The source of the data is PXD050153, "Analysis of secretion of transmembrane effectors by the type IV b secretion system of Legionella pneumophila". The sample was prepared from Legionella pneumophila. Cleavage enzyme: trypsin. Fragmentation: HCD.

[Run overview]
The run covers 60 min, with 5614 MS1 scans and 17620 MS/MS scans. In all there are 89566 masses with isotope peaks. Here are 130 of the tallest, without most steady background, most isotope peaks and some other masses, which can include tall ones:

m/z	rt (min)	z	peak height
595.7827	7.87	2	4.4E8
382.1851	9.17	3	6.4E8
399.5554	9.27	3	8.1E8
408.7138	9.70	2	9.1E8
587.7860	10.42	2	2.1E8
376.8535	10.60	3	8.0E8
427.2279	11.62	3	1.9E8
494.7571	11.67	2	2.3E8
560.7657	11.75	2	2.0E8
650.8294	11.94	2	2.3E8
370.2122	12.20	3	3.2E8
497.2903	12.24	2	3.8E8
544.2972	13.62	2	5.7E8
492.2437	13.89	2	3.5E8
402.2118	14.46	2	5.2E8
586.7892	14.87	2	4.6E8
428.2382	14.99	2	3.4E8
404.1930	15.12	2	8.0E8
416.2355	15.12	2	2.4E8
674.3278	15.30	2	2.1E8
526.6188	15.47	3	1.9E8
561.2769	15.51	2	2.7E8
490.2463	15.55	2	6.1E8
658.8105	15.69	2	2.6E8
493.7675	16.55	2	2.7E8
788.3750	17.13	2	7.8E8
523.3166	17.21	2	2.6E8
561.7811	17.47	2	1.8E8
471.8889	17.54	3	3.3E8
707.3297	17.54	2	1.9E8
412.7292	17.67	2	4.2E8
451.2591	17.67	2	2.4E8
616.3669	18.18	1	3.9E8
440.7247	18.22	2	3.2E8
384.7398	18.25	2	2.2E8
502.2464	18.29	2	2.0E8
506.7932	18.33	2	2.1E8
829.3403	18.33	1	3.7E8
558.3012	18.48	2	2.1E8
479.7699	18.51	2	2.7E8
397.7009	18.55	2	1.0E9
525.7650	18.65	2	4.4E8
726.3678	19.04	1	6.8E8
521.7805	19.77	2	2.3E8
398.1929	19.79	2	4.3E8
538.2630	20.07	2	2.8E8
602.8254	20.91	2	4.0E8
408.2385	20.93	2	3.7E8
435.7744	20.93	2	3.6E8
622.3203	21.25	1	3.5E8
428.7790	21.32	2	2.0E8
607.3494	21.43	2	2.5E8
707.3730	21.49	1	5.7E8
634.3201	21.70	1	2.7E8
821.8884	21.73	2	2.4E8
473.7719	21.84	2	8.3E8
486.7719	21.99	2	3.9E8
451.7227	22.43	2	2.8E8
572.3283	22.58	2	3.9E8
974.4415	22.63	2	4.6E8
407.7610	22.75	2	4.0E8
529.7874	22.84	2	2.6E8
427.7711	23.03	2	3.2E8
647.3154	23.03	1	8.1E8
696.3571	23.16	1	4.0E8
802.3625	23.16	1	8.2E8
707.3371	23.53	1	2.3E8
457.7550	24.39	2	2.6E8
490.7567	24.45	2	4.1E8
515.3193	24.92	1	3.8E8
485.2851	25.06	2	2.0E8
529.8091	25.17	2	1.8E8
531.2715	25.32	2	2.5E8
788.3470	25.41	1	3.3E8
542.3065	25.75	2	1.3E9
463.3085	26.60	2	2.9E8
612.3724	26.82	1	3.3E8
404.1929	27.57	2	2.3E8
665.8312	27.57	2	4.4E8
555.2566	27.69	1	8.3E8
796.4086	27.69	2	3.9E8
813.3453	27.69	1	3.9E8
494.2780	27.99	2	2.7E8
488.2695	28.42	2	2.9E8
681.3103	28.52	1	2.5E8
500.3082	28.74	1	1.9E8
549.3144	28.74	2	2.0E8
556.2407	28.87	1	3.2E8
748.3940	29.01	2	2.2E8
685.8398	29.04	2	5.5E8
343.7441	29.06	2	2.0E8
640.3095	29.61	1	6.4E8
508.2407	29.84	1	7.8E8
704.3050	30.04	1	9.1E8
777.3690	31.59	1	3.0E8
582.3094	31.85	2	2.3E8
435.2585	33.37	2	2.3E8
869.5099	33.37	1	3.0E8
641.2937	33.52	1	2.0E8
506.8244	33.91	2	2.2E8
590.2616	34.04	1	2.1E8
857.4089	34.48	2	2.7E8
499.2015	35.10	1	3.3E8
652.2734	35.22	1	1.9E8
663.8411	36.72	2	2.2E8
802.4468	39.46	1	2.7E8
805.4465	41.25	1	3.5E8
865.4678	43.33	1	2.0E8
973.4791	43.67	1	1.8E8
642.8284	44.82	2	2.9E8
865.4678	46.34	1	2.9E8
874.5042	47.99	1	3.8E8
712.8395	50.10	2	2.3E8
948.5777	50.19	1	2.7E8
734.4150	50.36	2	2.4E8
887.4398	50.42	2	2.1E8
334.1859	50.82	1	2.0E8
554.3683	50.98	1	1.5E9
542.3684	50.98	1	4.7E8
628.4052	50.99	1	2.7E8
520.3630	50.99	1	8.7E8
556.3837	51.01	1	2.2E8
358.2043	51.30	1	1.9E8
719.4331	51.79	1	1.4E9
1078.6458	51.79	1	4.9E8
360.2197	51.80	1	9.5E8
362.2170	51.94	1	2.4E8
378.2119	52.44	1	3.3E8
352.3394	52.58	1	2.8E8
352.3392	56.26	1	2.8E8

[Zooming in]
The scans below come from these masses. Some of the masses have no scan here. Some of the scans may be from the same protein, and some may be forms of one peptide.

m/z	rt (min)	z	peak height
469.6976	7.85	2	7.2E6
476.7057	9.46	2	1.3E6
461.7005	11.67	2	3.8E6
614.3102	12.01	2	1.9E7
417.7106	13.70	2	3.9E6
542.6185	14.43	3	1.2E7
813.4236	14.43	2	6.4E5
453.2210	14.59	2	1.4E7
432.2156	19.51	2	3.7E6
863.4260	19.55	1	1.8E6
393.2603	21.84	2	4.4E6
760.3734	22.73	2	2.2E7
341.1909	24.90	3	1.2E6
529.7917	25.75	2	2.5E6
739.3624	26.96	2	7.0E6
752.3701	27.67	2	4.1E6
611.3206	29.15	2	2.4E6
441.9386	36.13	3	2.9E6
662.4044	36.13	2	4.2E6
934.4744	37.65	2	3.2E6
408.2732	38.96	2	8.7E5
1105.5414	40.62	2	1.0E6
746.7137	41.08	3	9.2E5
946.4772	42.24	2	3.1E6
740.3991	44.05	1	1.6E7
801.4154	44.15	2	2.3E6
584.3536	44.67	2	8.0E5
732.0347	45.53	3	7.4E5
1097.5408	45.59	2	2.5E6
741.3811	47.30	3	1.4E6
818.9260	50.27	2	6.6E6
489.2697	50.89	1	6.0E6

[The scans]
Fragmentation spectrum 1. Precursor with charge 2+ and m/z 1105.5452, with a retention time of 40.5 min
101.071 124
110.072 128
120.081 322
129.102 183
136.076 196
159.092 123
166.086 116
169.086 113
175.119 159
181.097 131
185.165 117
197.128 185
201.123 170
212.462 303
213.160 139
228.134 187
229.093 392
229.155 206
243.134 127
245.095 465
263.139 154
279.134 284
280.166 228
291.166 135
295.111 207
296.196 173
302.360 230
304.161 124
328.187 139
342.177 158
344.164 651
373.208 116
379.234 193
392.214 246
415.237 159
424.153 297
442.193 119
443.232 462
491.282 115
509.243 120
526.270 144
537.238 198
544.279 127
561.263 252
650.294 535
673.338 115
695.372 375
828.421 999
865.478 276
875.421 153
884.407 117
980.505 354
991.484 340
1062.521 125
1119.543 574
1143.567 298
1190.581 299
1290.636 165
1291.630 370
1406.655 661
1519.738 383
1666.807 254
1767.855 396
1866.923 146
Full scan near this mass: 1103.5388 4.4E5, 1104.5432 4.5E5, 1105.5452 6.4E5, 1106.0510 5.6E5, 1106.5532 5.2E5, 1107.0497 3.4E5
Labelled peaks: y1 +R = 175.12 | y2 +E = 304.16 | y5 +GAE = 561.26 | y8 +PGI = 828.42 | y9 +Y = 991.48 | y10 +A = 1062.52 | y11 +G = 1119.54 | y12 +A = 1190.58 | y13 +T = 1291.63 | y14 +D = 1406.66 | y15 +I = 1519.74 | y16 +F = 1666.81 | y17 +T = 1767.86 | y18 +V = 1866.92 | b2 +M(ox)P = 245.10 | b3 +V = 344.16 | b4 +V = 443.23 | b5 +T = 544.28 | y17-H2O²⁺ = 875.42 | b2-CH4SO = 181.10 | b3-CH4SO = 280.17 | b4-CH4SO = 379.23 | b5-H2O = 526.27 | b6-H2O = 673.34 | a4 = 415.24 | PV internal = 197.13 | VT internal = 201.12 | GIG internal = 228.13 | PVV internal = 296.20 | immonium F = 120.08 | immonium Y = 136.08
Match: M(ox)PVVTFIDTAGAYPGIGAEER (99%)
Protein: Acetyl-coenzyme A carboxylase carboxyl transferase subunit alpha (accA, Q5ZXE6)

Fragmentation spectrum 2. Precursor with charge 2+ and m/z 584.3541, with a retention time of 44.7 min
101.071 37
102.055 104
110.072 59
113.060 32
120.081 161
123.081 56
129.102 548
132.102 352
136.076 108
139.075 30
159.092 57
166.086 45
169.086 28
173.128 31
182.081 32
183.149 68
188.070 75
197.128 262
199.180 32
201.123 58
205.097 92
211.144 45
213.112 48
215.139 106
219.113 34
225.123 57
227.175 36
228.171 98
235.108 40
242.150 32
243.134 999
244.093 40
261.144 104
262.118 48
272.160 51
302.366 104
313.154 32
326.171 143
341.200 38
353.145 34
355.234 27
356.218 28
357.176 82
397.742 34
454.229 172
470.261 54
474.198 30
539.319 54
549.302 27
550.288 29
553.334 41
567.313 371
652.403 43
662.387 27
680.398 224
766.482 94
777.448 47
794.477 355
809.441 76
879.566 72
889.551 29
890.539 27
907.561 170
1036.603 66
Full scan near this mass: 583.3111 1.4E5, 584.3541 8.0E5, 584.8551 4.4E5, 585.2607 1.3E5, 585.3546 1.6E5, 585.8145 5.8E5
Labelled peaks: y1 +L = 132.10 | y2 +E = 261.14 | b2 +KV = 228.17 | b5 +PLD = 553.33 | b6²⁺ +Q = 341.20 | b7 +L = 794.48 | b7²⁺ = 397.74 | b8 +I = 907.56 | b9 +E = 1036.60 | y2-H2O = 243.13 | y3-H2O = 356.22 | b2-NH3 = 211.14 | b7-NH3 = 777.45 | b8-H2O = 889.55 | b8-NH3 = 890.54 | a7 = 766.48 | a8 = 879.57 | PLD internal = 326.17 | QLI internal = 355.23 | LDQ internal = 357.18 | PLDQ internal = 454.23 | LDQL internal = 470.26 | PLDQL internal = 567.31 | PLDQLI internal = 680.40 | immonium Q = 101.07 | immonium E = 102.06
Match: KVPLDQLIEL (99%)
Protein: Acetyl-coenzyme A carboxylase carboxyl transferase subunit alpha (accA, Q5ZXE6)

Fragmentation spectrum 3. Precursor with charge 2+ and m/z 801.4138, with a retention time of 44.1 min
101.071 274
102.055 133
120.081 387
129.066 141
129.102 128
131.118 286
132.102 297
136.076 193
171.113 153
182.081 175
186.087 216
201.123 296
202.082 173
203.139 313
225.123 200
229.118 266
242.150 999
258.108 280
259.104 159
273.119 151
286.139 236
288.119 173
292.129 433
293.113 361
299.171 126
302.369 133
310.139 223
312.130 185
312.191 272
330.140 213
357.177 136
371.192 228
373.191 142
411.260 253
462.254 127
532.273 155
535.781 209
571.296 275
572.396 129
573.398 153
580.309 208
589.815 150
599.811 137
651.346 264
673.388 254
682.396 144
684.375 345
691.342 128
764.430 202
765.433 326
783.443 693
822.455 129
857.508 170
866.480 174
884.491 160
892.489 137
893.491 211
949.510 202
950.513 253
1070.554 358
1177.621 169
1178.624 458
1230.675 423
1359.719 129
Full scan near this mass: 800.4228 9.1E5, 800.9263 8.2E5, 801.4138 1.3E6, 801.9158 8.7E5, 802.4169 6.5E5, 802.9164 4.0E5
Labelled peaks: y1 +L = 132.10 | y2 +A = 203.14 | y7 = 532.27 | b3 +TPI = 312.19 | b4 +V = 411.26 | b5 +C(cam) = 571.30 | b6 +I = 684.38 | b7 +V = 783.44 | b8 +T = 884.49 | b10 +GE = 1070.55 | y3-H2O = 242.15 | y4-H2O = 299.17 | b7-H2O = 765.43 | b8-H2O = 866.48 | a2 = 171.11 | GGA internal = 186.09 | GSG internal = 202.08 | GEA internal = 258.11 | GSGG internal = 259.10 | AGSG internal = 273.12 | TGE internal = 288.12 | IVC(cam) internal = 373.19 | PIVC(cam)IV internal = 682.40 | immonium E = 102.06
Match: TPIVC(cam)IVTGEAGSGGAL (99%)
Protein: Acetyl-coenzyme A carboxylase carboxyl transferase subunit alpha (accA, Q5ZXE6)

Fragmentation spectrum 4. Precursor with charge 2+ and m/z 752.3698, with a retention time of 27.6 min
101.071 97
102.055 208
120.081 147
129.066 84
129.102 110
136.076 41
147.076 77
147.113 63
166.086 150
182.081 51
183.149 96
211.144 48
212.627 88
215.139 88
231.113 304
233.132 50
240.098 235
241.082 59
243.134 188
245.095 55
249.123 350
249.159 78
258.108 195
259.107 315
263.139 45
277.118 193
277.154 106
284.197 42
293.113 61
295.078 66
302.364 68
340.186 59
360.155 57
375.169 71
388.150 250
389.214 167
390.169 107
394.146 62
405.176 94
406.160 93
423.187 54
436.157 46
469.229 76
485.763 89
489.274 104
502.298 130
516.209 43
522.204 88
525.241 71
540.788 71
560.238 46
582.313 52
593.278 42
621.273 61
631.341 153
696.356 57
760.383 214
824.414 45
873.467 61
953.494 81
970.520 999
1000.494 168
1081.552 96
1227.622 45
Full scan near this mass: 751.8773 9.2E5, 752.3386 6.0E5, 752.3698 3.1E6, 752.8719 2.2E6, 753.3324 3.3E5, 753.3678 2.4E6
Labelled peaks: y1 +K = 147.11 | y3 +NQ = 389.21 | y4 +L = 502.30 | y5 +E = 631.34 | y6 +E = 760.38 | y7 +I = 873.47 | y8 +P = 970.52 | y8²⁺ = 485.76 | y10 +EQ = 1227.62 | b2 +EF = 277.12 | b3 +E = 406.16 | y1-H2O = 129.10 | y8-NH3 = 953.49 | y9-NH3 = 1081.55 | y9-H2O²⁺ = 540.79 | b2-H2O = 259.11 | b3-H2O = 388.15 | b4-H2O = 516.21 | a1 = 102.06 | a2 = 249.12 | PI-CO internal = 183.15 | PI internal = 211.14 | IE-CO internal = 215.14 | EQ-H2O internal = 240.10 | IE internal = 243.13 | EQ internal = 258.11 | PIE internal = 340.19 | FEQ internal = 405.18 | PIEE internal = 469.23 | PIEEL internal = 582.31 | PIEELN internal = 696.36 | immonium Q = 101.07 | immonium F = 120.08
Match: EFEQPIEELNQK (99%)
Protein: Acetyl-coenzyme A carboxylase carboxyl transferase subunit alpha (accA, Q5ZXE6)

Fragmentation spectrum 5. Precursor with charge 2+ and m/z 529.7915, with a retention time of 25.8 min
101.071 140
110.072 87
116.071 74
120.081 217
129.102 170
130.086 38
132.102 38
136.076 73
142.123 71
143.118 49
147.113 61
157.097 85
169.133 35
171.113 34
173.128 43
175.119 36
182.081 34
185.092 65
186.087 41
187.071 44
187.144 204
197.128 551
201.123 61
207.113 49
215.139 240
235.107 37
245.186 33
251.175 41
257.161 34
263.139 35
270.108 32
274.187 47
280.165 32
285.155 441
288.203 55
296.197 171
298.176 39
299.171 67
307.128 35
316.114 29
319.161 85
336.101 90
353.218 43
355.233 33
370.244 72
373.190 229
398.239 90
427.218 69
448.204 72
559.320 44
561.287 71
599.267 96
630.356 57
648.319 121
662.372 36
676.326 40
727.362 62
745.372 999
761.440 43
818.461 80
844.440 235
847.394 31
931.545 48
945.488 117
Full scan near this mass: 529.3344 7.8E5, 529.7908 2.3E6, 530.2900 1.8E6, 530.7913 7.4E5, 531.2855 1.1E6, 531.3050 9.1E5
Labelled peaks: y1 +K = 147.11 | y3 +GD = 319.16 | y4 +E = 448.20 | y5 +L = 561.29 | y6 +S = 648.32 | y7 +P = 745.37 | y7²⁺ = 373.19 | y8 +V = 844.44 | y9 +T = 945.49 | b2 +IT = 215.14 | y1-H2O = 129.10 | y1-NH3 = 130.09 | y7-H2O = 727.36 | b2-H2O = 197.13 | b3-H2O = 296.20 | a2 = 187.14 | PS-CO internal = 157.10 | TV-CO internal = 173.13 | PS internal = 185.09 | EG internal = 187.07 | TV internal = 201.12 | TVP-H2O internal = 280.17 | TVP internal = 298.18 | PSLE internal = 427.22 | PSLEGD internal = 599.27
Match: ITVPSLEGDK (99%)
Protein: MFS transporter (JBJ86_04275, A0AAN5T0X4)

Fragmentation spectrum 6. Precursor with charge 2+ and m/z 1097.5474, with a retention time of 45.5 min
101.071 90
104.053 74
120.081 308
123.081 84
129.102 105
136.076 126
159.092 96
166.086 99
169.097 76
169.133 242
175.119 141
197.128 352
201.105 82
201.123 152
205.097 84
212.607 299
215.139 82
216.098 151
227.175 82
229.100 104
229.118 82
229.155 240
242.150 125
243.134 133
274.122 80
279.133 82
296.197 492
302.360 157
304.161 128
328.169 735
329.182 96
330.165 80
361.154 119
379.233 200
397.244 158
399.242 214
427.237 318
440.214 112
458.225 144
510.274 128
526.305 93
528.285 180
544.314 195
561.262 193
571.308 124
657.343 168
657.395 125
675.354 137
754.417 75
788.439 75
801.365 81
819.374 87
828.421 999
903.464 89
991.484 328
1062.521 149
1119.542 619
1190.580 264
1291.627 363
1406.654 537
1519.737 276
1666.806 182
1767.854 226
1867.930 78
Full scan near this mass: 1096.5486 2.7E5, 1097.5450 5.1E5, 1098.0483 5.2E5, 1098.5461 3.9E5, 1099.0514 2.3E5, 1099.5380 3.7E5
Against scan 1, this peptide measures about 16.00 Da lighter. The peaks in common include that scan's y10, y11, y12, y13, y14, y15, y16 and y17. Moved by the same mass: that scan's b2 to 229.10, b3 to 328.17, b4 to 427.24, b5 to 528.29.
Labelled peaks: y1 +R = 175.12 | y2 +E = 304.16 | y5 +GAE = 561.26 | y8 +PGI = 828.42 | y9 +Y = 991.48 | y10 +A = 1062.52 | y11 +G = 1119.54 | y12 +A = 1190.58 | y13 +T = 1291.63 | y14 +D = 1406.65 | y15 +I = 1519.74 | y16 +F = 1666.81 | y17 +T = 1767.85 | b2 +MP = 229.10 | b3 +V = 328.17 | b4 +V = 427.24 | b5 +T = 528.29 | b6 +F = 675.35 | b7 +I = 788.44 | b8 +D = 903.46 | b5-H2O = 510.27 | b6-H2O = 657.34 | a2 = 201.11 | a4 = 399.24 | PV-CO internal = 169.13 | PV internal = 197.13 | VT internal = 201.12 | ID internal = 229.12 | IGA internal = 242.15 | PVV internal = 296.20 | IDT internal = 330.17 | PVVT internal = 397.24 | PVVTF internal = 544.31 | PVVTFI internal = 657.40 | immonium M = 104.05 | immonium F = 120.08 | immonium Y = 136.08
Match: MPVVTFIDTAGAYPGIGAEER (99%)
Protein: Acetyl-coenzyme A carboxylase carboxyl transferase subunit alpha (accA, Q5ZXE6)

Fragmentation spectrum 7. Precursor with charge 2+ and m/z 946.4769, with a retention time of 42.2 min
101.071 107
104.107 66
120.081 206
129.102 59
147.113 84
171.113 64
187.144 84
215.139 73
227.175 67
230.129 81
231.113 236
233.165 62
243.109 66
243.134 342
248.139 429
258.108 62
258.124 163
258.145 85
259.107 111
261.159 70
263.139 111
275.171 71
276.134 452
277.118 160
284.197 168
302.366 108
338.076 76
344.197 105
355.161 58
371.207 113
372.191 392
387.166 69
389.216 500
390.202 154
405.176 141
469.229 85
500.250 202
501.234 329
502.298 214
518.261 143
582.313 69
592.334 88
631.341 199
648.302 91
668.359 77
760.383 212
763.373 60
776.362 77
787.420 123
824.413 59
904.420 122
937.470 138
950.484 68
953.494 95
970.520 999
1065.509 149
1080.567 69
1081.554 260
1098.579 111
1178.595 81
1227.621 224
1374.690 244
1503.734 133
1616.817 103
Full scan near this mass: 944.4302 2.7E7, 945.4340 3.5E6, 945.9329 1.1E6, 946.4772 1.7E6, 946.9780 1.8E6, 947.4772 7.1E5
Compared with scan 4, the neutral mass is about 388.21 Da heavier. Recurring here: scan 4's y1, y4, y5, y6, y8 and y10.
Labelled peaks: y1 +K = 147.11 | y2 +Q = 275.17 | y4 +LN = 502.30 | y5 +E = 631.34 | y6 +E = 760.38 | y8 +PI = 970.52 | y9 +Q = 1098.58 | y10 +E = 1227.62 | y11 +F = 1374.69 | y13 +LE = 1616.82 | b2 +QF = 276.13 | b3 +L = 389.22 | b4 +E = 518.26 | b12 = 1503.73 | y1-H2O = 129.10 | y2-NH3 = 258.15 | y8-NH3 = 953.49 | y9-H2O = 1080.57 | y9-NH3 = 1081.55 | b2-H2O = 258.12 | b2-NH3 = 259.11 | b3-H2O = 371.21 | b3-NH3 = 372.19 | b4-H2O = 500.25 | b4-NH3 = 501.23 | b5-NH3 = 648.30 | b6-H2O = 776.36 | b7-H2O = 904.42 | a1 = 101.07 | a2 = 248.14 | precursor-H2O²⁺ = 937.47 | LE-CO internal = 215.14 | FL-CO internal = 233.17 | NQ internal = 243.11 | LE internal = 243.13 | EQ internal = 258.11 | FL internal = 261.16 | EF internal = 277.12 | EQP internal = 355.16 | FEQ-H2O internal = 387.17 | FLE internal = 390.20 | FEQ internal = 405.18 | PIEE internal = 469.23 | PIEEL internal = 582.31 | immonium F = 120.08
Match: QFLEFEQPIEELNQK (99%)
Protein: Acetyl-coenzyme A carboxylase carboxyl transferase subunit alpha (accA, Q5ZXE6)

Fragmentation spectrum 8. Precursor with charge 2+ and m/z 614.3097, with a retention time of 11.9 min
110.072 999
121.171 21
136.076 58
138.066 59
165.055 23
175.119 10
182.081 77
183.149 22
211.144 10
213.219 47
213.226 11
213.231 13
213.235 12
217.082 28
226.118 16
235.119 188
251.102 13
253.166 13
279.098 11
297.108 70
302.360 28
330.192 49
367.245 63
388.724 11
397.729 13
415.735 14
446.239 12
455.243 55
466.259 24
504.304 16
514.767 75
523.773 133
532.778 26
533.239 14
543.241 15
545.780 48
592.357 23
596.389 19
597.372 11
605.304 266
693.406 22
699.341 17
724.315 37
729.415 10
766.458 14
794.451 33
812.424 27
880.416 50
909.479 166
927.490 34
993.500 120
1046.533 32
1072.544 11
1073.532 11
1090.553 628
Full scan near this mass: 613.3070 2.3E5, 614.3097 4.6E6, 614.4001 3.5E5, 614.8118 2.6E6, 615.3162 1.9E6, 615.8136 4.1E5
Labelled peaks: y1 +Y = 182.08 | y2 +D = 297.11 | y6 = 724.32 | y7 +R = 880.42 | y8 +L = 993.50 | y9 +P = 1090.55 | y9²⁺ = 545.78 | b2 +HP = 235.12 | b4 +LR = 504.30 | b6 +PQ = 729.42 | b7²⁺ +T = 415.74 | b8²⁺ +T = 466.26 | b9 +D = 1046.53 | b9²⁺ = 523.77 | y2-H2O = 279.10 | y9-H2O = 1072.54 | y9-NH3 = 1073.53 | b3-H2O = 330.19 | b9-H2O²⁺ = 514.77 | precursor-H2O²⁺ = 605.30 | PL-CO internal = 183.15 | PL internal = 211.14 | TD internal = 217.08 | PQ internal = 226.12 | PLR internal = 367.25 | PQTTD internal = 543.24 | PLRPQ internal = 592.36 | PLRPQT internal = 693.41 | immonium H = 110.07 | immonium Y = 136.08
Match: HPLRPQTTDY (99%)
Protein: Acetyl-coenzyme A carboxylase carboxyl transferase subunit alpha (accA, Q5ZXE6)

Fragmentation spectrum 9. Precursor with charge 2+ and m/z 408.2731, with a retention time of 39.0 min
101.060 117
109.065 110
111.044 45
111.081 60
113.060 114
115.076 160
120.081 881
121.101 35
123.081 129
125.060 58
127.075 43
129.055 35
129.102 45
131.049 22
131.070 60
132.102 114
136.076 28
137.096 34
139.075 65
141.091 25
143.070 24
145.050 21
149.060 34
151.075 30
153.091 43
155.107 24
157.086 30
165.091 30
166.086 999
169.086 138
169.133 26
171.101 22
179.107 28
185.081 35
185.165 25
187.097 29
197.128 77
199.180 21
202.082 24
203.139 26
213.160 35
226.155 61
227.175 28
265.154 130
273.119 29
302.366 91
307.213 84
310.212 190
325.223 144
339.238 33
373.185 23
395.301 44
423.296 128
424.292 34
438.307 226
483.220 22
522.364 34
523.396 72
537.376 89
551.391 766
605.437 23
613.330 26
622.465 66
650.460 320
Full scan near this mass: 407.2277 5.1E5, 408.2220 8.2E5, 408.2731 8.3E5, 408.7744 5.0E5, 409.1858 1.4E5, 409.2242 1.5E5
Labelled peaks: y1 +F = 166.09 | y2 +V = 265.15 | b2 +KP = 226.16 | b3 +V = 325.22 | b4 +L = 438.31 | b5 +I = 551.39 | b6 +V = 650.46 | b3-H2O = 307.21 | a5 = 523.40 | a6 = 622.47 | PV-CO internal = 169.13 | VL-CO internal = 185.17 | PV internal = 197.13 | LI-CO internal = 199.18 | VL internal = 213.16 | LI internal = 227.18 | PVL internal = 310.21 | PVLI internal = 423.30 | PVLIV internal = 522.36 | immonium F = 120.08
Match: KPVLIVF (45%) or KPVILVF (45%)
Protein: Tryptophan 2-monooxygenase (JBJ86_12155, A0AAN5T1I5)

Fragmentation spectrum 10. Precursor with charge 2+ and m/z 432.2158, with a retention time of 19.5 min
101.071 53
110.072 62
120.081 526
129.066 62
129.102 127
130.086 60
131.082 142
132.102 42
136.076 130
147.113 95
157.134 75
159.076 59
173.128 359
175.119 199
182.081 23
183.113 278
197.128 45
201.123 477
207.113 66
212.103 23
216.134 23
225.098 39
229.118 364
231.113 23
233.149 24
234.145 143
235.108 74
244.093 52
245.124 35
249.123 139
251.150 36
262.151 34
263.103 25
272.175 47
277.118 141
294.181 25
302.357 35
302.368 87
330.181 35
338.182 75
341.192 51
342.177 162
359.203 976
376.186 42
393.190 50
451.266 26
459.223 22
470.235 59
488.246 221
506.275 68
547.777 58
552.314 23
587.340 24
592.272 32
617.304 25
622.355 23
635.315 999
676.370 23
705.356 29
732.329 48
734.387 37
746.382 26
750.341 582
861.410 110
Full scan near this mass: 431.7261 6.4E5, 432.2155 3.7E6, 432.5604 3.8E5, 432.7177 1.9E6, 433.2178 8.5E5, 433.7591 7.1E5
Labelled peaks: y1 +R = 175.12 | y2 +S = 262.15 | y3 +P = 359.20 | y4 +E = 488.25 | y5 +F = 635.32 | y6 +D = 750.34 | b2 +LD = 229.12 | b3 +F = 376.19 | y2-NH3 = 245.12 | y3-H2O = 341.19 | y3-NH3 = 342.18 | y4-H2O = 470.24 | y5-H2O = 617.30 | y6-H2O = 732.33 | a2 = 201.12 | DF-CO internal = 235.11 | FE-CO internal = 249.12 | DF internal = 263.10 | FE internal = 277.12 | immonium F = 120.08
Match: LDFEPSR (98%)
Protein: CDP-diacylglycerol--glycerol-3-phosphate 3-phosphatidyltransferase (JBK99_15730, A0A128LTJ8)

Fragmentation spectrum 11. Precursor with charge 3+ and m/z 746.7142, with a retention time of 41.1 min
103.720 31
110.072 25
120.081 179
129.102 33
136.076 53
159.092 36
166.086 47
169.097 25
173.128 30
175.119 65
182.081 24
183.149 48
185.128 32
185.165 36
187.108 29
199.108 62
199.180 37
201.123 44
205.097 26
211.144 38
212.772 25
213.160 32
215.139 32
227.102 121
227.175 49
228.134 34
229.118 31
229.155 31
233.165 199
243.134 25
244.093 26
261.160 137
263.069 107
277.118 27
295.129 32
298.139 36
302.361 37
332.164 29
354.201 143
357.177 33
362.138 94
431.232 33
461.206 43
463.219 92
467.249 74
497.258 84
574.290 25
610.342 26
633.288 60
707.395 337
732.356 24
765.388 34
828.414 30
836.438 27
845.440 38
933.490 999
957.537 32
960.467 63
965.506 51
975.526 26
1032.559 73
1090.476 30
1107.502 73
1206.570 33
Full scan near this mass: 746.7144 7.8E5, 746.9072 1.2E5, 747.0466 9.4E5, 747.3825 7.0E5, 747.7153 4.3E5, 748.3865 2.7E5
Labelled peaks: y1 +R = 175.12 | y5 = 497.26 | y6 +L = 610.34 | y7 +P = 707.40 | y7²⁺ = 354.20 | y8 +E = 836.44 | y9 +P = 933.49 | y9²⁺ = 467.25 | y10 +V = 1032.56 | b2 +IF = 261.16 | b5 +ENE = 633.29 | b7 +LV = 845.44 | b8 +D = 960.47 | b9 +M(ox) = 1107.50 | b10 +V = 1206.57 | b7-NH3 = 828.41 | b9-NH3 = 1090.48 | a2 = 233.17 | PL-CO internal = 183.15 | LV-CO internal = 185.17 | PE-CO internal = 199.11 | PL internal = 211.14 | LV internal = 213.16 | EL-CO internal = 215.14 | PE internal = 227.10 | LGG internal = 228.13 | EL internal = 243.13 | EN internal = 244.09 | DM(ox) internal = 263.07 | FE internal = 277.12 | NEL internal = 357.18 | VDM(ox) internal = 362.14 | VDM(ox)V internal = 461.21 | immonium H = 110.07 | immonium F = 120.08
Match: IFENELVDM(ox)VVPEPLGGAHR (99%)
Protein: Acetyl-coenzyme A carboxylase carboxyl transferase subunit alpha (accA, Q5ZXE6)

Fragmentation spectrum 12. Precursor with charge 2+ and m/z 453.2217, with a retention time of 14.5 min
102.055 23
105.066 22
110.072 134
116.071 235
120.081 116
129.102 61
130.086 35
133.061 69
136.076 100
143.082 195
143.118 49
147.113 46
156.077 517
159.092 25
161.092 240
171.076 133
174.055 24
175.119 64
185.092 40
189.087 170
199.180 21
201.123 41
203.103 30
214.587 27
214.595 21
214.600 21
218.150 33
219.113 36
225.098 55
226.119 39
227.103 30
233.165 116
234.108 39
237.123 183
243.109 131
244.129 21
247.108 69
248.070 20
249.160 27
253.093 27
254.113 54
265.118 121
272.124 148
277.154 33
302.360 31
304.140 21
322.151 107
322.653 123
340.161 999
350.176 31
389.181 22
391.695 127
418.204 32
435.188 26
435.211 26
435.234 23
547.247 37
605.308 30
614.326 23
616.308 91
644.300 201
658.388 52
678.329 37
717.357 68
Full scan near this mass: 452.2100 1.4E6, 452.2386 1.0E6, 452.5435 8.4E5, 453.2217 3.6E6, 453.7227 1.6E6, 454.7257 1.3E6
Labelled peaks: y1 +H = 156.08 | y2 +S = 243.11 | y3 +P = 340.16 | y5 +YI = 616.31 | y6 +T = 717.36 | b2 +ST = 189.09 | y2-H2O = 225.10 | y3-H2O = 322.15 | y4-H2O = 435.23 | y6-H2O²⁺ = 350.18 | b2-H2O = 171.08 | b3-H2O = 272.12 | b4-H2O = 435.19 | a2 = 161.09 | PS internal = 185.09 | TT internal = 203.10 | TY-CO internal = 237.12 | TY-H2O internal = 247.11 | YI-CO internal = 249.16 | TY internal = 265.12 | YI internal = 277.15 | immonium H = 110.07 | immonium Y = 136.08
Match: STTYIPSH (99%)
Protein: MFS transporter (JBJ86_04275, A0AAN5T0X4)

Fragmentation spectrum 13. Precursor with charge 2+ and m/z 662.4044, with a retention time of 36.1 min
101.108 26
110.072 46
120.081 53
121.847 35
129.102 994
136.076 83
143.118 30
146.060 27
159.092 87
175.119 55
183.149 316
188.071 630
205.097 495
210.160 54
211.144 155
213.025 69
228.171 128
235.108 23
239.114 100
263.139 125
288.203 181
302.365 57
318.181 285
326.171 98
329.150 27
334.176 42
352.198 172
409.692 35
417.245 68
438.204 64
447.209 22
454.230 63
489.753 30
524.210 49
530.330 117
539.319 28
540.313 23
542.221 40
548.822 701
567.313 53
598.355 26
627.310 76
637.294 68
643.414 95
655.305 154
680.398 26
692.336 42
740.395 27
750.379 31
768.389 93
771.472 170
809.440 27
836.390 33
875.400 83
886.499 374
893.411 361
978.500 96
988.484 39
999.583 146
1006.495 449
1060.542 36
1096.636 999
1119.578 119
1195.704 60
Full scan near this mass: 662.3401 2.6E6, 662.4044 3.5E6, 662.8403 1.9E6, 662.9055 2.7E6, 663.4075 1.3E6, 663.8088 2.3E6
Compared with scan 2, the neutral mass is about 156.10 Da heavier. The peaks in common include scan 2's b2. Moved by the same mass: that scan's y1 to 288.20 (y2 here), y2 to 417.25 (y3 here).
Labelled peaks: y1 +R = 175.12 | y2 +L = 288.20 | y3 +E = 417.25 | y4 +I = 530.33 | y5 +L = 643.41 | y6 +Q = 771.47 | y7 +D = 886.50 | y8 +L = 999.58 | y9 +P = 1096.64 | y9²⁺ = 548.82 | y10 +V = 1195.70 | y10²⁺ = 598.36 | b2 +KV = 228.17 | y9-NH3²⁺ = 540.31 | b2-H2O = 210.16 | b2-NH3 = 211.14 | a1 = 101.11 | PLD internal = 326.17 | PLDQ internal = 454.23 | PLDQL internal = 567.31 | PLDQLI internal = 680.40
Match: KVPLDQLIELR (99%)
Protein: Acetyl-coenzyme A carboxylase carboxyl transferase subunit alpha (accA, Q5ZXE6)

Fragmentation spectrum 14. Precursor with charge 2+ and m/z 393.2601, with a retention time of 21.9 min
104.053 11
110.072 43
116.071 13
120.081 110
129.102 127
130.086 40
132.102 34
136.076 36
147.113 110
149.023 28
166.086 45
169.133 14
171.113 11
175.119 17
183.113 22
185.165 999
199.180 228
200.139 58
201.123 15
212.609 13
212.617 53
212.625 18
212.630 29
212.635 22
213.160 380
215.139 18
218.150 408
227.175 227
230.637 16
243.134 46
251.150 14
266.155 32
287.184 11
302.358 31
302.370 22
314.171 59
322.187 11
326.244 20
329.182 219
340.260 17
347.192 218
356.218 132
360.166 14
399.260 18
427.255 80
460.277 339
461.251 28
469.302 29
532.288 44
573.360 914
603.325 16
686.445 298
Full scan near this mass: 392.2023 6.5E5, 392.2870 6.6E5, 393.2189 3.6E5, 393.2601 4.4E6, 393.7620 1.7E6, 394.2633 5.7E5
Labelled peaks: y1 +K = 147.11 | y2 +A = 218.15 | y3 +E = 347.19 | y4 +I = 460.28 | y5 +I = 573.36 | y5²⁺ = 287.18 | y6 +L = 686.45 | b2 +VL = 213.16 | b3 +I = 326.24 | y1-H2O = 129.10 | y1-NH3 = 130.09 | y2-H2O = 200.14 | y2-NH3 = 201.12 | y3-H2O = 329.18 | a2 = 185.17 | LI-CO internal = 199.18 | IE-CO internal = 215.14 | LI internal = 227.18 | IE internal = 243.13 | IEA internal = 314.17 | LII internal = 340.26 | IIE internal = 356.22 | IIEA internal = 427.26 | LIIE internal = 469.30
Match: VLIIEAK (98%)
Protein: Tryptophan 2-monooxygenase (JBJ86_12155, A0AAN5T1I5)

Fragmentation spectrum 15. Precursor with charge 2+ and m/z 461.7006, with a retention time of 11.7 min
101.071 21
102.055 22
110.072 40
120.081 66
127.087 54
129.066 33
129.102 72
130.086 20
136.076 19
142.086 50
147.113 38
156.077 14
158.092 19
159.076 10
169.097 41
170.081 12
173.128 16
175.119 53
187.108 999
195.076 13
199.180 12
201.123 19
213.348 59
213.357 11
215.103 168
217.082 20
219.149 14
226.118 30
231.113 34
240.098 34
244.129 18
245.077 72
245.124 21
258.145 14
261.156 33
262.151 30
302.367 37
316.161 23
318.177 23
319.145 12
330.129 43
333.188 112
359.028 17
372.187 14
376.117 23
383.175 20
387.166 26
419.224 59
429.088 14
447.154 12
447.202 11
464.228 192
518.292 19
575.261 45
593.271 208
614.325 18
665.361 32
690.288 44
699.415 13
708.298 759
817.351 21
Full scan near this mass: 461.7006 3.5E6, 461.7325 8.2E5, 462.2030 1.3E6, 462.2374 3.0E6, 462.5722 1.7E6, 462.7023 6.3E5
Labelled peaks: y1 +R = 175.12 | y2 +S = 262.15 | y3 +A = 333.19 | y4 +M = 464.23 | y5 +E = 593.27 | y6 +D = 708.30 | b2 +DV = 215.10 | b3 +D = 330.13 | y1-NH3 = 158.09 | y2-NH3 = 245.12 | y3-NH3 = 316.16 | y4-NH3 = 447.20 | y5-H2O = 575.26 | y6-H2O = 690.29 | a2 = 187.11 | AS internal = 159.08 | DE-CO internal = 217.08 | DE internal = 245.08 | DEM internal = 376.12 | DEMA internal = 447.15 | immonium E = 102.06
Match: DVDEMASR (99%)
Protein: Acetyl-coenzyme A carboxylase carboxyl transferase subunit alpha (accA, Q5ZXE6)

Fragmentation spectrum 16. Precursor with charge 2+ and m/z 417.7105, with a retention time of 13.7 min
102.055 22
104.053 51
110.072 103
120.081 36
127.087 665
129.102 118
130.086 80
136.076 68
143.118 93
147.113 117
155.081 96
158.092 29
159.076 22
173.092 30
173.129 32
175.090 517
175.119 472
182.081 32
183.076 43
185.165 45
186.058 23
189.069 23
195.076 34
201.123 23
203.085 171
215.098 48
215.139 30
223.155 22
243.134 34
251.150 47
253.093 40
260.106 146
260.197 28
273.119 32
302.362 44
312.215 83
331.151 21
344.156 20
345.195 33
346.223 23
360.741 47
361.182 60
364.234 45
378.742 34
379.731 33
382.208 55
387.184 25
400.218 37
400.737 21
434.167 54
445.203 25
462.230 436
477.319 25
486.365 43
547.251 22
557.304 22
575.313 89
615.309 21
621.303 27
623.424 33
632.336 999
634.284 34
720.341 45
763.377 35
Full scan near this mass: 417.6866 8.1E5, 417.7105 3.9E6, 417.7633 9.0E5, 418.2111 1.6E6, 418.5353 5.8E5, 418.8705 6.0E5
Labelled peaks: y1 +R = 175.12 | y3 +AD = 361.18 | y4 +T = 462.23 | y5 +I = 575.31 | y6 +G = 632.34 | y7 +M = 763.38 | b2 +AM = 203.09 | b3 +G = 260.11 | y1-NH3 = 158.09 | y2-NH3 = 273.12 | y3-NH3 = 344.16 | y4-NH3 = 445.20 | y5-H2O = 557.30 | y6-NH3 = 615.31 | a2 = 175.09 | TA-H2O internal = 155.08 | TA internal = 173.09 | MG internal = 189.07 | IT internal = 215.14 | immonium M = 104.05
Match: AMGITADR (99%)
Protein: Acetyl-coenzyme A carboxylase carboxyl transferase subunit alpha (accA, Q5ZXE6)

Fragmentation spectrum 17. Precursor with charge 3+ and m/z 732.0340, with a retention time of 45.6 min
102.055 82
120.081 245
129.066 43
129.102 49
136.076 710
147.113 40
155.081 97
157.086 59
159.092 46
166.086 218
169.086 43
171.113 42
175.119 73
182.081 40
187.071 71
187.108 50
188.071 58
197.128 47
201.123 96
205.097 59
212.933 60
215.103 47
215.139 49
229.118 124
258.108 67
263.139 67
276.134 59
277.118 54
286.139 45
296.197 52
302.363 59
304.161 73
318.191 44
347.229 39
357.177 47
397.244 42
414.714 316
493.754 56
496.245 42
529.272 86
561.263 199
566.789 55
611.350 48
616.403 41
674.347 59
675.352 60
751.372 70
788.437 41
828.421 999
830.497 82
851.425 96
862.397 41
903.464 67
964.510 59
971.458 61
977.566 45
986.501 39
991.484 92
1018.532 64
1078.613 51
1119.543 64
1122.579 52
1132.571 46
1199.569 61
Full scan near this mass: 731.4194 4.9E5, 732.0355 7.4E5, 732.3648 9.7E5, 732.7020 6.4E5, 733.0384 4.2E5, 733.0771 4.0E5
The same neutral mass as scan 6, at another charge and at about the same time. Recurring here: scan 6's b7, b8, y1, y2, y5, y8, y9 and y11.
Labelled peaks: y1 +R = 175.12 | y2 +E = 304.16 | y5 +GAE = 561.26 | y6 +I = 674.35 | y8 +PG = 828.42 | y8²⁺ = 414.71 | y9 +Y = 991.48 | y9²⁺ = 496.25 | y11 +GA = 1119.54 | b6 = 675.35 | b7 +I = 788.44 | b8 +D = 903.46 | b11 +TAG = 1132.57 | y15-H2O²⁺ = 751.37 | b9-H2O = 986.50 | AG internal = 129.07 | PG internal = 155.08 | GI internal = 171.11 | PV internal = 197.13 | VT internal = 201.12 | ID internal = 229.12 | GAE internal = 258.11 | PVV internal = 296.20 | PVVT internal = 397.24 | immonium E = 102.06 | immonium F = 120.08 | immonium Y = 136.08
Match: MPVVTFIDTAGAYPGIGAEER (99%)
Protein: Acetyl-coenzyme A carboxylase carboxyl transferase subunit alpha (accA, Q5ZXE6)

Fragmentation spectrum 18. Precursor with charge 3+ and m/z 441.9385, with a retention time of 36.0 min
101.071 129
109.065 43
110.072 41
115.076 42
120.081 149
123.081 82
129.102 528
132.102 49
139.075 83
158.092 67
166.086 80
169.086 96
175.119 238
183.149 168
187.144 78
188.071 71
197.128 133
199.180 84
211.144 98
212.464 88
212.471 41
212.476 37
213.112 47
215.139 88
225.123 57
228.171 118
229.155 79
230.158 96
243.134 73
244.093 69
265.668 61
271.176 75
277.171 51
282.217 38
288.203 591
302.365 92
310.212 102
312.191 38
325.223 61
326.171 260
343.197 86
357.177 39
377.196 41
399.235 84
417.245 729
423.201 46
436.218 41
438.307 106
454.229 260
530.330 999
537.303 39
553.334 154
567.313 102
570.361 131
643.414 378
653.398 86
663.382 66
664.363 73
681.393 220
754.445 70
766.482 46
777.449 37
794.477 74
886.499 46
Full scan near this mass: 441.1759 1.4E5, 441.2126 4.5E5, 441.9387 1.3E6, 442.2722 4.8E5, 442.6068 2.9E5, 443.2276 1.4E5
Same neutral mass as scan 13, in a different charge state and at about the same time. Recurring here: scan 13's b2, y1, y2, y3, y4, y5 and y7.
Labelled peaks: y1 +R = 175.12 | y2 +L = 288.20 | y3 +E = 417.25 | y4 +I = 530.33 | y4²⁺ = 265.67 | y5 +L = 643.41 | y7 +DQ = 886.50 | b2 +KV = 228.17 | b3 +P = 325.22 | b4 +L = 438.31 | b5 +D = 553.33 | b5²⁺ = 277.17 | b6 +Q = 681.39 | b7 +L = 794.48 | y1-NH3 = 158.09 | y2-NH3 = 271.18 | y3-H2O = 399.24 | y6-NH3 = 754.45 | b2-NH3 = 211.14 | b6-H2O = 663.38 | b6-NH3 = 664.36 | b7-NH3 = 777.45 | a6 = 653.40 | a7 = 766.48 | VP internal = 197.13 | IE-CO internal = 215.14 | IE-H2O internal = 225.12 | IE internal = 243.13 | DQ internal = 244.09 | VPL internal = 310.21 | PLD internal = 326.17 | LDQ internal = 357.18 | PLDQ internal = 454.23 | PLDQL internal = 567.31 | immonium Q = 101.07
Match: KVPLDQLIELR (99%)
Protein: Acetyl-coenzyme A carboxylase carboxyl transferase subunit alpha (accA, Q5ZXE6)

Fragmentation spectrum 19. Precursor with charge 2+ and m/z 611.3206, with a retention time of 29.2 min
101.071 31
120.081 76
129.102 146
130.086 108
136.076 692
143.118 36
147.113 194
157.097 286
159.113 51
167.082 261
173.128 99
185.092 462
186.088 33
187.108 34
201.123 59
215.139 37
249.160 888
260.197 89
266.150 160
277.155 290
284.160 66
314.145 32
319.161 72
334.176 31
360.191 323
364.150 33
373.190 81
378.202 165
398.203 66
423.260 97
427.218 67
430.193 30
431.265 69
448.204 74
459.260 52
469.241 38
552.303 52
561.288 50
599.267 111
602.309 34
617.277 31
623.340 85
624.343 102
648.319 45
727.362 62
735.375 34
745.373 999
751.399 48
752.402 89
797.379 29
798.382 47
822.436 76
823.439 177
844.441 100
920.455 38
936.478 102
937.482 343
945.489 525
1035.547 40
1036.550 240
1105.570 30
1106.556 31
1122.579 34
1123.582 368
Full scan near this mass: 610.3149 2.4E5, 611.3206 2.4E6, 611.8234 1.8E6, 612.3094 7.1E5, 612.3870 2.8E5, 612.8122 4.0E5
Compared with scan 5, the neutral mass is about 163.06 Da heavier. Shared peaks include scan 5's y3, y4, y5, y6, y7, y7²⁺, y8 and y9. Moved by the same mass: scan 5's b2 to 378.20 (b3 here).
Labelled peaks: y1 +K = 147.11 | y3 +GD = 319.16 | y4 +E = 448.20 | y5 +L = 561.29 | y6 +S = 648.32 | y7 +P = 745.37 | y7²⁺ = 373.19 | y8 +V = 844.44 | y9 +T = 945.49 | b2 +YI = 277.16 | b3 +T = 378.20 | y1-H2O = 129.10 | y1-NH3 = 130.09 | y4-H2O = 430.19 | y7-H2O = 727.36 | b3-H2O = 360.19 | b4-H2O = 459.26 | a2 = 249.16 | PS-CO internal = 157.10 | PS-H2O internal = 167.08 | TV-CO internal = 173.13 | PS internal = 185.09 | TV internal = 201.12 | IT internal = 215.14 | VPS-H2O internal = 266.15 | VPS internal = 284.16 | PSLE internal = 427.22 | PSLEGD internal = 599.27 | immonium Y = 136.08
Match: YITVPSLEGDK (99%)
Protein: MFS transporter (JBJ86_04275, A0AAN5T0X4)

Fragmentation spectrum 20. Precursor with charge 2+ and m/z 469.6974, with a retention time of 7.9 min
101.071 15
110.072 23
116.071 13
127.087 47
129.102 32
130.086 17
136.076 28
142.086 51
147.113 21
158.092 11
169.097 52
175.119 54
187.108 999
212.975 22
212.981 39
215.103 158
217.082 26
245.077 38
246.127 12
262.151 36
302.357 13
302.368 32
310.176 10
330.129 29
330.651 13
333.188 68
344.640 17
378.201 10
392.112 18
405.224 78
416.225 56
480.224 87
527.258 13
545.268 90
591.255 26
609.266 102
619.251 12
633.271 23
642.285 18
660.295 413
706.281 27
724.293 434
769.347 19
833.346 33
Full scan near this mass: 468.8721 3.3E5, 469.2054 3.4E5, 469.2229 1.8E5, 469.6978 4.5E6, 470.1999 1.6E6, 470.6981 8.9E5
Against scan 15, this peptide measures about 15.99 Da heavier. Shared peaks include that scan's b2, b3, y1, y2 and y3. Moved by the same mass: that scan's y4 to 480.22, y5 to 609.27, y6 to 724.29.
Labelled peaks: y1 +R = 175.12 | y2 +S = 262.15 | y3 +A = 333.19 | y4 +M(ox) = 480.22 | y5 +E = 609.27 | y6 +D = 724.29 | b2 +DV = 215.10 | b3 +D = 330.13 | y1-NH3 = 158.09 | y4-CH4SO = 416.23 | y5-CH4SO = 545.27 | y5-H2O = 591.26 | y6-CH4SO = 660.30 | y6-H2O = 706.28 | a2 = 187.11 | DE-CO internal = 217.08 | DE internal = 245.08 | DEM(ox) internal = 392.11
Match: DVDEM(ox)ASR (99%)
Protein: Acetyl-coenzyme A carboxylase carboxyl transferase subunit alpha (accA, Q5ZXE6)

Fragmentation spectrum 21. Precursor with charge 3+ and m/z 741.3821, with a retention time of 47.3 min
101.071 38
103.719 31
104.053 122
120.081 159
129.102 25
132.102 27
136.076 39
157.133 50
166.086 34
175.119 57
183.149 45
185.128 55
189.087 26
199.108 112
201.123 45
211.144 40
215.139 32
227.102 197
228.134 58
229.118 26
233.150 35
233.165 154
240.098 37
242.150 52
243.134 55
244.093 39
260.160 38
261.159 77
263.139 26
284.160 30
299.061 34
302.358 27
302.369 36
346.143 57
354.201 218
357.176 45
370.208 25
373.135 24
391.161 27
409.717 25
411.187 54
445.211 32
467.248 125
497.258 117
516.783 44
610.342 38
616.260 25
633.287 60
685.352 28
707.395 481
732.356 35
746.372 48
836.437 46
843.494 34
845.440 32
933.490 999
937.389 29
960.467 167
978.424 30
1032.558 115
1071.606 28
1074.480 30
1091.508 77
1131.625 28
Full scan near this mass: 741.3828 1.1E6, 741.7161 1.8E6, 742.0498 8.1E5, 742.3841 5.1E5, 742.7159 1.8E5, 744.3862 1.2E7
Against scan 11, this peptide measures about 16.00 Da lighter. Recurring here: that scan's y5, y6, y7, y7²⁺, y8, y9, y9²⁺ and y10. Moved by the same mass: scan 11's b9 to 1091.51.
Labelled peaks: y1 +R = 175.12 | y5 = 497.26 | y6 +L = 610.34 | y7 +P = 707.40 | y7²⁺ = 354.20 | y8 +E = 836.44 | y9 +P = 933.49 | y9²⁺ = 467.25 | y10 +V = 1032.56 | y10²⁺ = 516.78 | y11 +V = 1131.63 | b2 +IF = 261.16 | b5 +ENE = 633.29 | b6 +L = 746.37 | b7 +V = 845.44 | b8 +D = 960.47 | b9 +M = 1091.51 | y8-H2O²⁺ = 409.72 | b5-NH3 = 616.26 | b9-NH3 = 1074.48 | a2 = 233.17 | PL-CO internal = 183.15 | PE-CO internal = 199.11 | PL internal = 211.14 | EL-CO internal = 215.14 | PE internal = 227.10 | LGG internal = 228.13 | EL internal = 243.13 | EN internal = 244.09 | VDM internal = 346.14 | NEL internal = 357.18 | ENE internal = 373.14 | FEN internal = 391.16 | VDMV internal = 445.21 | immonium M = 104.05 | immonium F = 120.08
Match: IFENELVDMVVPEPLGGAHR (99%)
Protein: Acetyl-coenzyme A carboxylase carboxyl transferase subunit alpha (accA, Q5ZXE6)

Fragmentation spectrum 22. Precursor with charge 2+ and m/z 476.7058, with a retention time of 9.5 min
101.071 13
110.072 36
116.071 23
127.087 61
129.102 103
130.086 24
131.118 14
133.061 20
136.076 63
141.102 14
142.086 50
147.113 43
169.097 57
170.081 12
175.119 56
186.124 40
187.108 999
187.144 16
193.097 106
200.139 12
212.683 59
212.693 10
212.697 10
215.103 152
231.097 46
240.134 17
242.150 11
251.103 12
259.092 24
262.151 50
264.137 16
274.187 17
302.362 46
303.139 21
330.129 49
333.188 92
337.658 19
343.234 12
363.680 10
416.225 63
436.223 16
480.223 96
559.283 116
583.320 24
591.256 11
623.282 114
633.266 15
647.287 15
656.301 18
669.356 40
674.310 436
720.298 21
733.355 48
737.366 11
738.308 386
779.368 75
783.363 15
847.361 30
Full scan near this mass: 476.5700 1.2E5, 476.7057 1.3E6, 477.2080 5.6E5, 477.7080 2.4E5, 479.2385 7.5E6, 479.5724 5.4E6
Relative to scan 20, this peptide measures about 14.02 Da heavier. The peaks in common include that scan's b2, b3, y1, y2, y3 and y4. Moved by the same mass: that scan's y5 to 623.28, y6 to 738.31.
Labelled peaks: y1 +R = 175.12 | y2 +S = 262.15 | y3 +A = 333.19 | y4 +M(ox) = 480.22 | y5 +E(me) = 623.28 | y6 +D = 738.31 | b2 +DV = 215.10 | b3 +D = 330.13 | y4-CH4SO = 416.23 | y5-CH4SO = 559.28 | y5-H2O²⁺ = 303.14 | y6-CH4SO = 674.31 | y6-H2O = 720.30 | a2 = 187.11 | DE(me)-CO internal = 231.10 | DE(me) internal = 259.09
Match: DVDE(me)M(ox)ASR (90%)
Protein: Acetyl-coenzyme A carboxylase carboxyl transferase subunit alpha (accA, Q5ZXE6)

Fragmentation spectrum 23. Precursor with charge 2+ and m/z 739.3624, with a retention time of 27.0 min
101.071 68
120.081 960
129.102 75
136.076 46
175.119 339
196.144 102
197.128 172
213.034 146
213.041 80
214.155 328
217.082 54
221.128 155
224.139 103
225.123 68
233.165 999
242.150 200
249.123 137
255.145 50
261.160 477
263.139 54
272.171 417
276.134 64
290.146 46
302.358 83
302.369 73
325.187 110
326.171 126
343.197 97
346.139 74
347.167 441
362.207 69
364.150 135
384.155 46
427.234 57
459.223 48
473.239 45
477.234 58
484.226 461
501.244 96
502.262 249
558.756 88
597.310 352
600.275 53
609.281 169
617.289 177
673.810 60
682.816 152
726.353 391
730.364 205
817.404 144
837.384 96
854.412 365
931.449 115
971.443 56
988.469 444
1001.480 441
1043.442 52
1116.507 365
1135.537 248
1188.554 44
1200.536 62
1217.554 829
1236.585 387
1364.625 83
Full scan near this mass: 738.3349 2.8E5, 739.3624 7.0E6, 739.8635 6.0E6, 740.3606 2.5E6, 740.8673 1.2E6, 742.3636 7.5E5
Labelled peaks: y1 +R = 175.12 | y2 +D = 290.15 | y3 +G = 347.17 | y4 +H = 484.23 | y5 +L = 597.31 | y6 +E = 726.35 | y7 +Q = 854.41 | y8 +F = 1001.48 | y8²⁺ = 501.24 | y9 +D = 1116.51 | y9²⁺ = 558.76 | y10 +T = 1217.55 | y10²⁺ = 609.28 | y11 +F = 1364.63 | y11²⁺ = 682.82 | b2 +IF = 261.16 | b3 +T = 362.21 | b4 +D = 477.23 | y7-NH3 = 837.38 | y10-NH3 = 1200.54 | y10-H2O²⁺ = 600.28 | y11-H2O²⁺ = 673.81 | b4-H2O = 459.22 | a2 = 233.17 | TD internal = 217.08 | FT-CO internal = 221.13 | FT internal = 249.12 | FQ internal = 276.13 | FTD-H2O internal = 346.14 | FTD internal = 364.15 | immonium Q = 101.07 | immonium F = 120.08
Match: IFTDFQELHGDR (90%)
Protein: Acetyl-coenzyme A carboxylase carboxyl transferase subunit alpha (accA, Q5ZXE6)
Likely co-fragmented peptide: QLTFGNSIDTEPR (2+, m/z 739.37): b2 = 242.15 | y2 = 272.17 | b3 = 343.20 | y4 = 502.26 | y5 = 617.29 | y7 = 817.40 | y8 = 931.45 | y9 = 988.47 | y10 = 1135.54 | y11 = 1236.59

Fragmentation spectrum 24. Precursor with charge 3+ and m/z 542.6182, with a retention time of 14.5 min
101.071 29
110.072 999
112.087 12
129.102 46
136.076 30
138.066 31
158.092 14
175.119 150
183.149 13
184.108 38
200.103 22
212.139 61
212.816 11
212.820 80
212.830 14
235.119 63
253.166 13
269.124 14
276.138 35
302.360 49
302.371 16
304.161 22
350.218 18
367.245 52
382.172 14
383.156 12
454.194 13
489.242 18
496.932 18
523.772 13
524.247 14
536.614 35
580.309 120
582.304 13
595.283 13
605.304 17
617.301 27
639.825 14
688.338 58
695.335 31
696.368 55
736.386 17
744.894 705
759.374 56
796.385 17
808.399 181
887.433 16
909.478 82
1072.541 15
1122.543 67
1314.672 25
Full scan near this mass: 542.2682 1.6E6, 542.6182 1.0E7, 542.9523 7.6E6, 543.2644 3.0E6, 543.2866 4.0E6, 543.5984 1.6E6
Against scan 8, this peptide measures about 398.23 Da heavier. Shared peaks include that scan's b2 and b9²⁺. Shifted by that mass, divided by the ion's charge: that scan's y1 to 580.31 (y4 here), y2 to 695.34 (y5 here), y6 to 1122.54 (y9 here), y9²⁺ to 744.89 (y12²⁺ here).
Labelled peaks: y1 +R = 175.12 | y2 +E = 304.16 | y4 +YI = 580.31 | y5 +D = 695.34 | y6 +T = 796.39 | y9 +PQT = 1122.54 | y10²⁺ +R = 639.83 | y11²⁺ +L = 696.37 | y12²⁺ +P = 744.89 | y12³⁺ = 496.93 | b2 +HP = 235.12 | b9²⁺ = 523.77 | b10²⁺ +Y = 605.30 | y1-NH3 = 158.09 | y12-NH3²⁺ = 736.39 | precursor-H2O³⁺ = 536.61 | PLR internal = 367.25 | immonium Q = 101.07 | immonium H = 110.07 | immonium R-NH3 = 112.09 | immonium Y = 136.08
Match: HPLRPQTTDYIER (99%)
Protein: Acetyl-coenzyme A carboxylase carboxyl transferase subunit alpha (accA, Q5ZXE6)
Likely co-fragmented peptide: QAEAAAAQQAAQNAER (3+, m/z 543.26): b2 = 200.10 | y4 = 489.24 | y5 = 617.30 | y6 = 688.34 | y7 = 759.37 | y8 = 887.43

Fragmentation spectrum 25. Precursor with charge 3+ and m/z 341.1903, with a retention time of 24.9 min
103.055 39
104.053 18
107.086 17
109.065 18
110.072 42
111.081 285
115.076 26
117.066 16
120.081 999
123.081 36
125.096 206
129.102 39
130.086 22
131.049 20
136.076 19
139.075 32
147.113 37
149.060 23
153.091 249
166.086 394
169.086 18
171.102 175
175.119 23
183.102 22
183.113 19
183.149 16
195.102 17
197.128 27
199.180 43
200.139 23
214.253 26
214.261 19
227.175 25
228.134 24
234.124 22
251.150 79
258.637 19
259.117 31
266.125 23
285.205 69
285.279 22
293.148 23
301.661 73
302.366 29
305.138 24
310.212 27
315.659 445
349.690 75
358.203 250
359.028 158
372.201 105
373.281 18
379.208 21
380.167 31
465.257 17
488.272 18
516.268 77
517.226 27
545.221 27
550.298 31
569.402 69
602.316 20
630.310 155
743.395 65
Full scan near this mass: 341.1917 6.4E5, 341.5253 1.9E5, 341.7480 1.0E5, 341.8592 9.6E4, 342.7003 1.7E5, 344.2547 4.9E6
Labelled peaks: y1 +F = 166.09 | b2 +LH = 251.15 | b3 +Q = 379.21 | b4 +H = 516.27 | b4²⁺ = 258.64 | b5 +N = 630.31 | b5²⁺ = 315.66 | b6 +I = 743.40 | b6²⁺ = 372.20 | a4 = 488.27 | a5 = 602.32 | IL-CO internal = 199.18 | NI-CO internal = 200.14 | IL internal = 227.18 | NI internal = 228.13 | HQ internal = 266.13 | QHN internal = 380.17 | HQHN internal = 517.23 | immonium H = 110.07 | immonium F = 120.08
Match: LHQHNILF (98%)
Protein: MFS transporter (JBJ86_04275, A0AAN5T0X4)

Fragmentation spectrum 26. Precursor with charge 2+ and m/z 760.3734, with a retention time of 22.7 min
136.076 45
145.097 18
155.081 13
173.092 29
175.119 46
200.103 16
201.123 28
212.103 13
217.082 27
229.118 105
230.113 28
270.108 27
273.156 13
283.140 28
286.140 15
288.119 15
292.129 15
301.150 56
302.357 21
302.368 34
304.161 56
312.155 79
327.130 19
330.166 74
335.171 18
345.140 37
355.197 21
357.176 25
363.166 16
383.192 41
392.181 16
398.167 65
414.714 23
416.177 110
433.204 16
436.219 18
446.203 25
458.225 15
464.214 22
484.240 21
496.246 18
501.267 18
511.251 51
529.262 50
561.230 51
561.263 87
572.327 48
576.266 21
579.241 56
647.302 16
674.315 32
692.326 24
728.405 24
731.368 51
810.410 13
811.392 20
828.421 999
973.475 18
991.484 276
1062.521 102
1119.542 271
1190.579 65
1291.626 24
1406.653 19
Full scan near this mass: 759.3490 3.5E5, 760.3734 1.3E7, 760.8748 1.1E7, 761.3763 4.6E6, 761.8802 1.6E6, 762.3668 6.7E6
Relative to scan 17, the neutral mass is about 674.35 Da lighter. Shared peaks include that scan's y1, y2, y5, y8, y8²⁺, y9, y9²⁺ and y11. Shifted by that mass: scan 17's b8 to 229.12 (b2 here), b11 to 458.23 (b5 here).
Labelled peaks: y1 +R = 175.12 | y2 +E = 304.16 | y3 +E = 433.20 | y5 +GA = 561.26 | y7 +GI = 731.37 | y8 +P = 828.42 | y8²⁺ = 414.71 | y9 +Y = 991.48 | y9²⁺ = 496.25 | y10 +A = 1062.52 | y11 +G = 1119.54 | y12 +A = 1190.58 | y13 +T = 1291.63 | y14 +D = 1406.65 | b2 +ID = 229.12 | b3 +T = 330.17 | b5 +AG = 458.23 | b6 +A = 529.26 | b7 +Y = 692.33 | y3-NH3 = 416.18 | y8-H2O = 810.41 | y8-NH3 = 811.39 | y9-H2O = 973.48 | b3-H2O = 312.16 | b4-H2O = 383.19 | b6-H2O = 511.25 | b7-H2O = 674.32 | a2 = 201.12 | a6 = 501.27 | TA-CO internal = 145.10 | PG internal = 155.08 | TA internal = 173.09 | AGA internal = 200.10 | TAG-H2O internal = 212.10 | DT internal = 217.08 | TAG internal = 230.11 | DTA-H2O internal = 270.11 | DTA internal = 288.12 | GAY internal = 292.13 | TAGA internal = 301.15 | DTAG internal = 345.14 | AGAY internal = 363.17 | immonium Y = 136.08
Match: IDTAGAYPGIGAEER (99%)
Protein: Acetyl-coenzyme A carboxylase carboxyl transferase subunit alpha (accA, Q5ZXE6)

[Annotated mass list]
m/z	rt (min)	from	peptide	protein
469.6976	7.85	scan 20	DVDEM(ox)ASR	accA
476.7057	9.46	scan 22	DVDE(me)M(ox)ASR	accA
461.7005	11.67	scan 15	DVDEMASR	accA
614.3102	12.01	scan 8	HPLRPQTTDY	accA
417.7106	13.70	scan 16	AMGITADR	accA
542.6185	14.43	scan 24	HPLRPQTTDYIER	accA
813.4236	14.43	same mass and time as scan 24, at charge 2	HPLRPQTTDYIER	accA
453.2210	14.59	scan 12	STTYIPSH	MFS transporter (A0AAN5T0X4)
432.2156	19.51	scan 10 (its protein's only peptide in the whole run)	LDFEPSR	CDP-diacylglycerol--glycerol-3-phosphate 3-phosphatidyltransferase (A0A128LTJ8) (rests on one peptide)
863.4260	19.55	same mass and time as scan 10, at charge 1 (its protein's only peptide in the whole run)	LDFEPSR	CDP-diacylglycerol--glycerol-3-phosphate 3-phosphatidyltransferase (A0A128LTJ8) (rests on one peptide)
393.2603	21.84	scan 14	VLIIEAK	Tryptophan 2-monooxygenase (A0AAN5T1I5)
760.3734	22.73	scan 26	IDTAGAYPGIGAEER	accA
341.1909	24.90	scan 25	LHQHNILF	MFS transporter (A0AAN5T0X4)
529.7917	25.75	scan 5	ITVPSLEGDK	MFS transporter (A0AAN5T0X4)
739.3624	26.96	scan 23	IFTDFQELHGDR	accA
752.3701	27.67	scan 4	EFEQPIEELNQK	accA
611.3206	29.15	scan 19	YITVPSLEGDK	MFS transporter (A0AAN5T0X4)
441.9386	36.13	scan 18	KVPLDQLIELR	accA
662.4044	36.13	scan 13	KVPLDQLIELR	accA
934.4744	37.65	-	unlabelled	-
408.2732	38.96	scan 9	KPVLIVF (I or L uncertain)	Tryptophan 2-monooxygenase (A0AAN5T1I5)
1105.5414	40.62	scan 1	M(ox)PVVTFIDTAGAYPGIGAEER	accA
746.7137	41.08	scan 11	IFENELVDM(ox)VVPEPLGGAHR	accA
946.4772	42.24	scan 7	QFLEFEQPIEELNQK	accA
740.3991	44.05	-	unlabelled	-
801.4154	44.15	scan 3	TPIVC(cam)IVTGEAGSGGAL	accA
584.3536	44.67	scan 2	KVPLDQLIEL	accA
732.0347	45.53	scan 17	MPVVTFIDTAGAYPGIGAEER	accA
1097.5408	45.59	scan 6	MPVVTFIDTAGAYPGIGAEER	accA
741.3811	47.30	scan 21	IFENELVDMVVPEPLGGAHR	accA
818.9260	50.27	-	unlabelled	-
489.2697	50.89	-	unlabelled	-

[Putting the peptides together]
- Scans 1, 2, 3, 4, 6, 7, 8, 11, 13, 15, 16, 17, 18, 20, 21, 22, 23, 24 and 26: 13 peptides of Acetyl-coenzyme A carboxylase carboxyl transferase subunit alpha (accA, Q5ZXE6). These scans cover residues 4-18, 66-90, 152-172, 190-206, 247-282 and 296-306 of its 317 residues.
- Scans 5, 12, 19 and 25: 4 peptides of MFS transporter (JBJ86_04275, A0AAN5T0X4). These scans cover residues 330-337, 475-485 and 493-500 of its 500 residues.
- Scans 9 and 14: 2 peptides of Tryptophan 2-monooxygenase (JBJ86_12155, A0AAN5T1I5). These scans cover residues 81-87 and 367-373 of its 495 residues.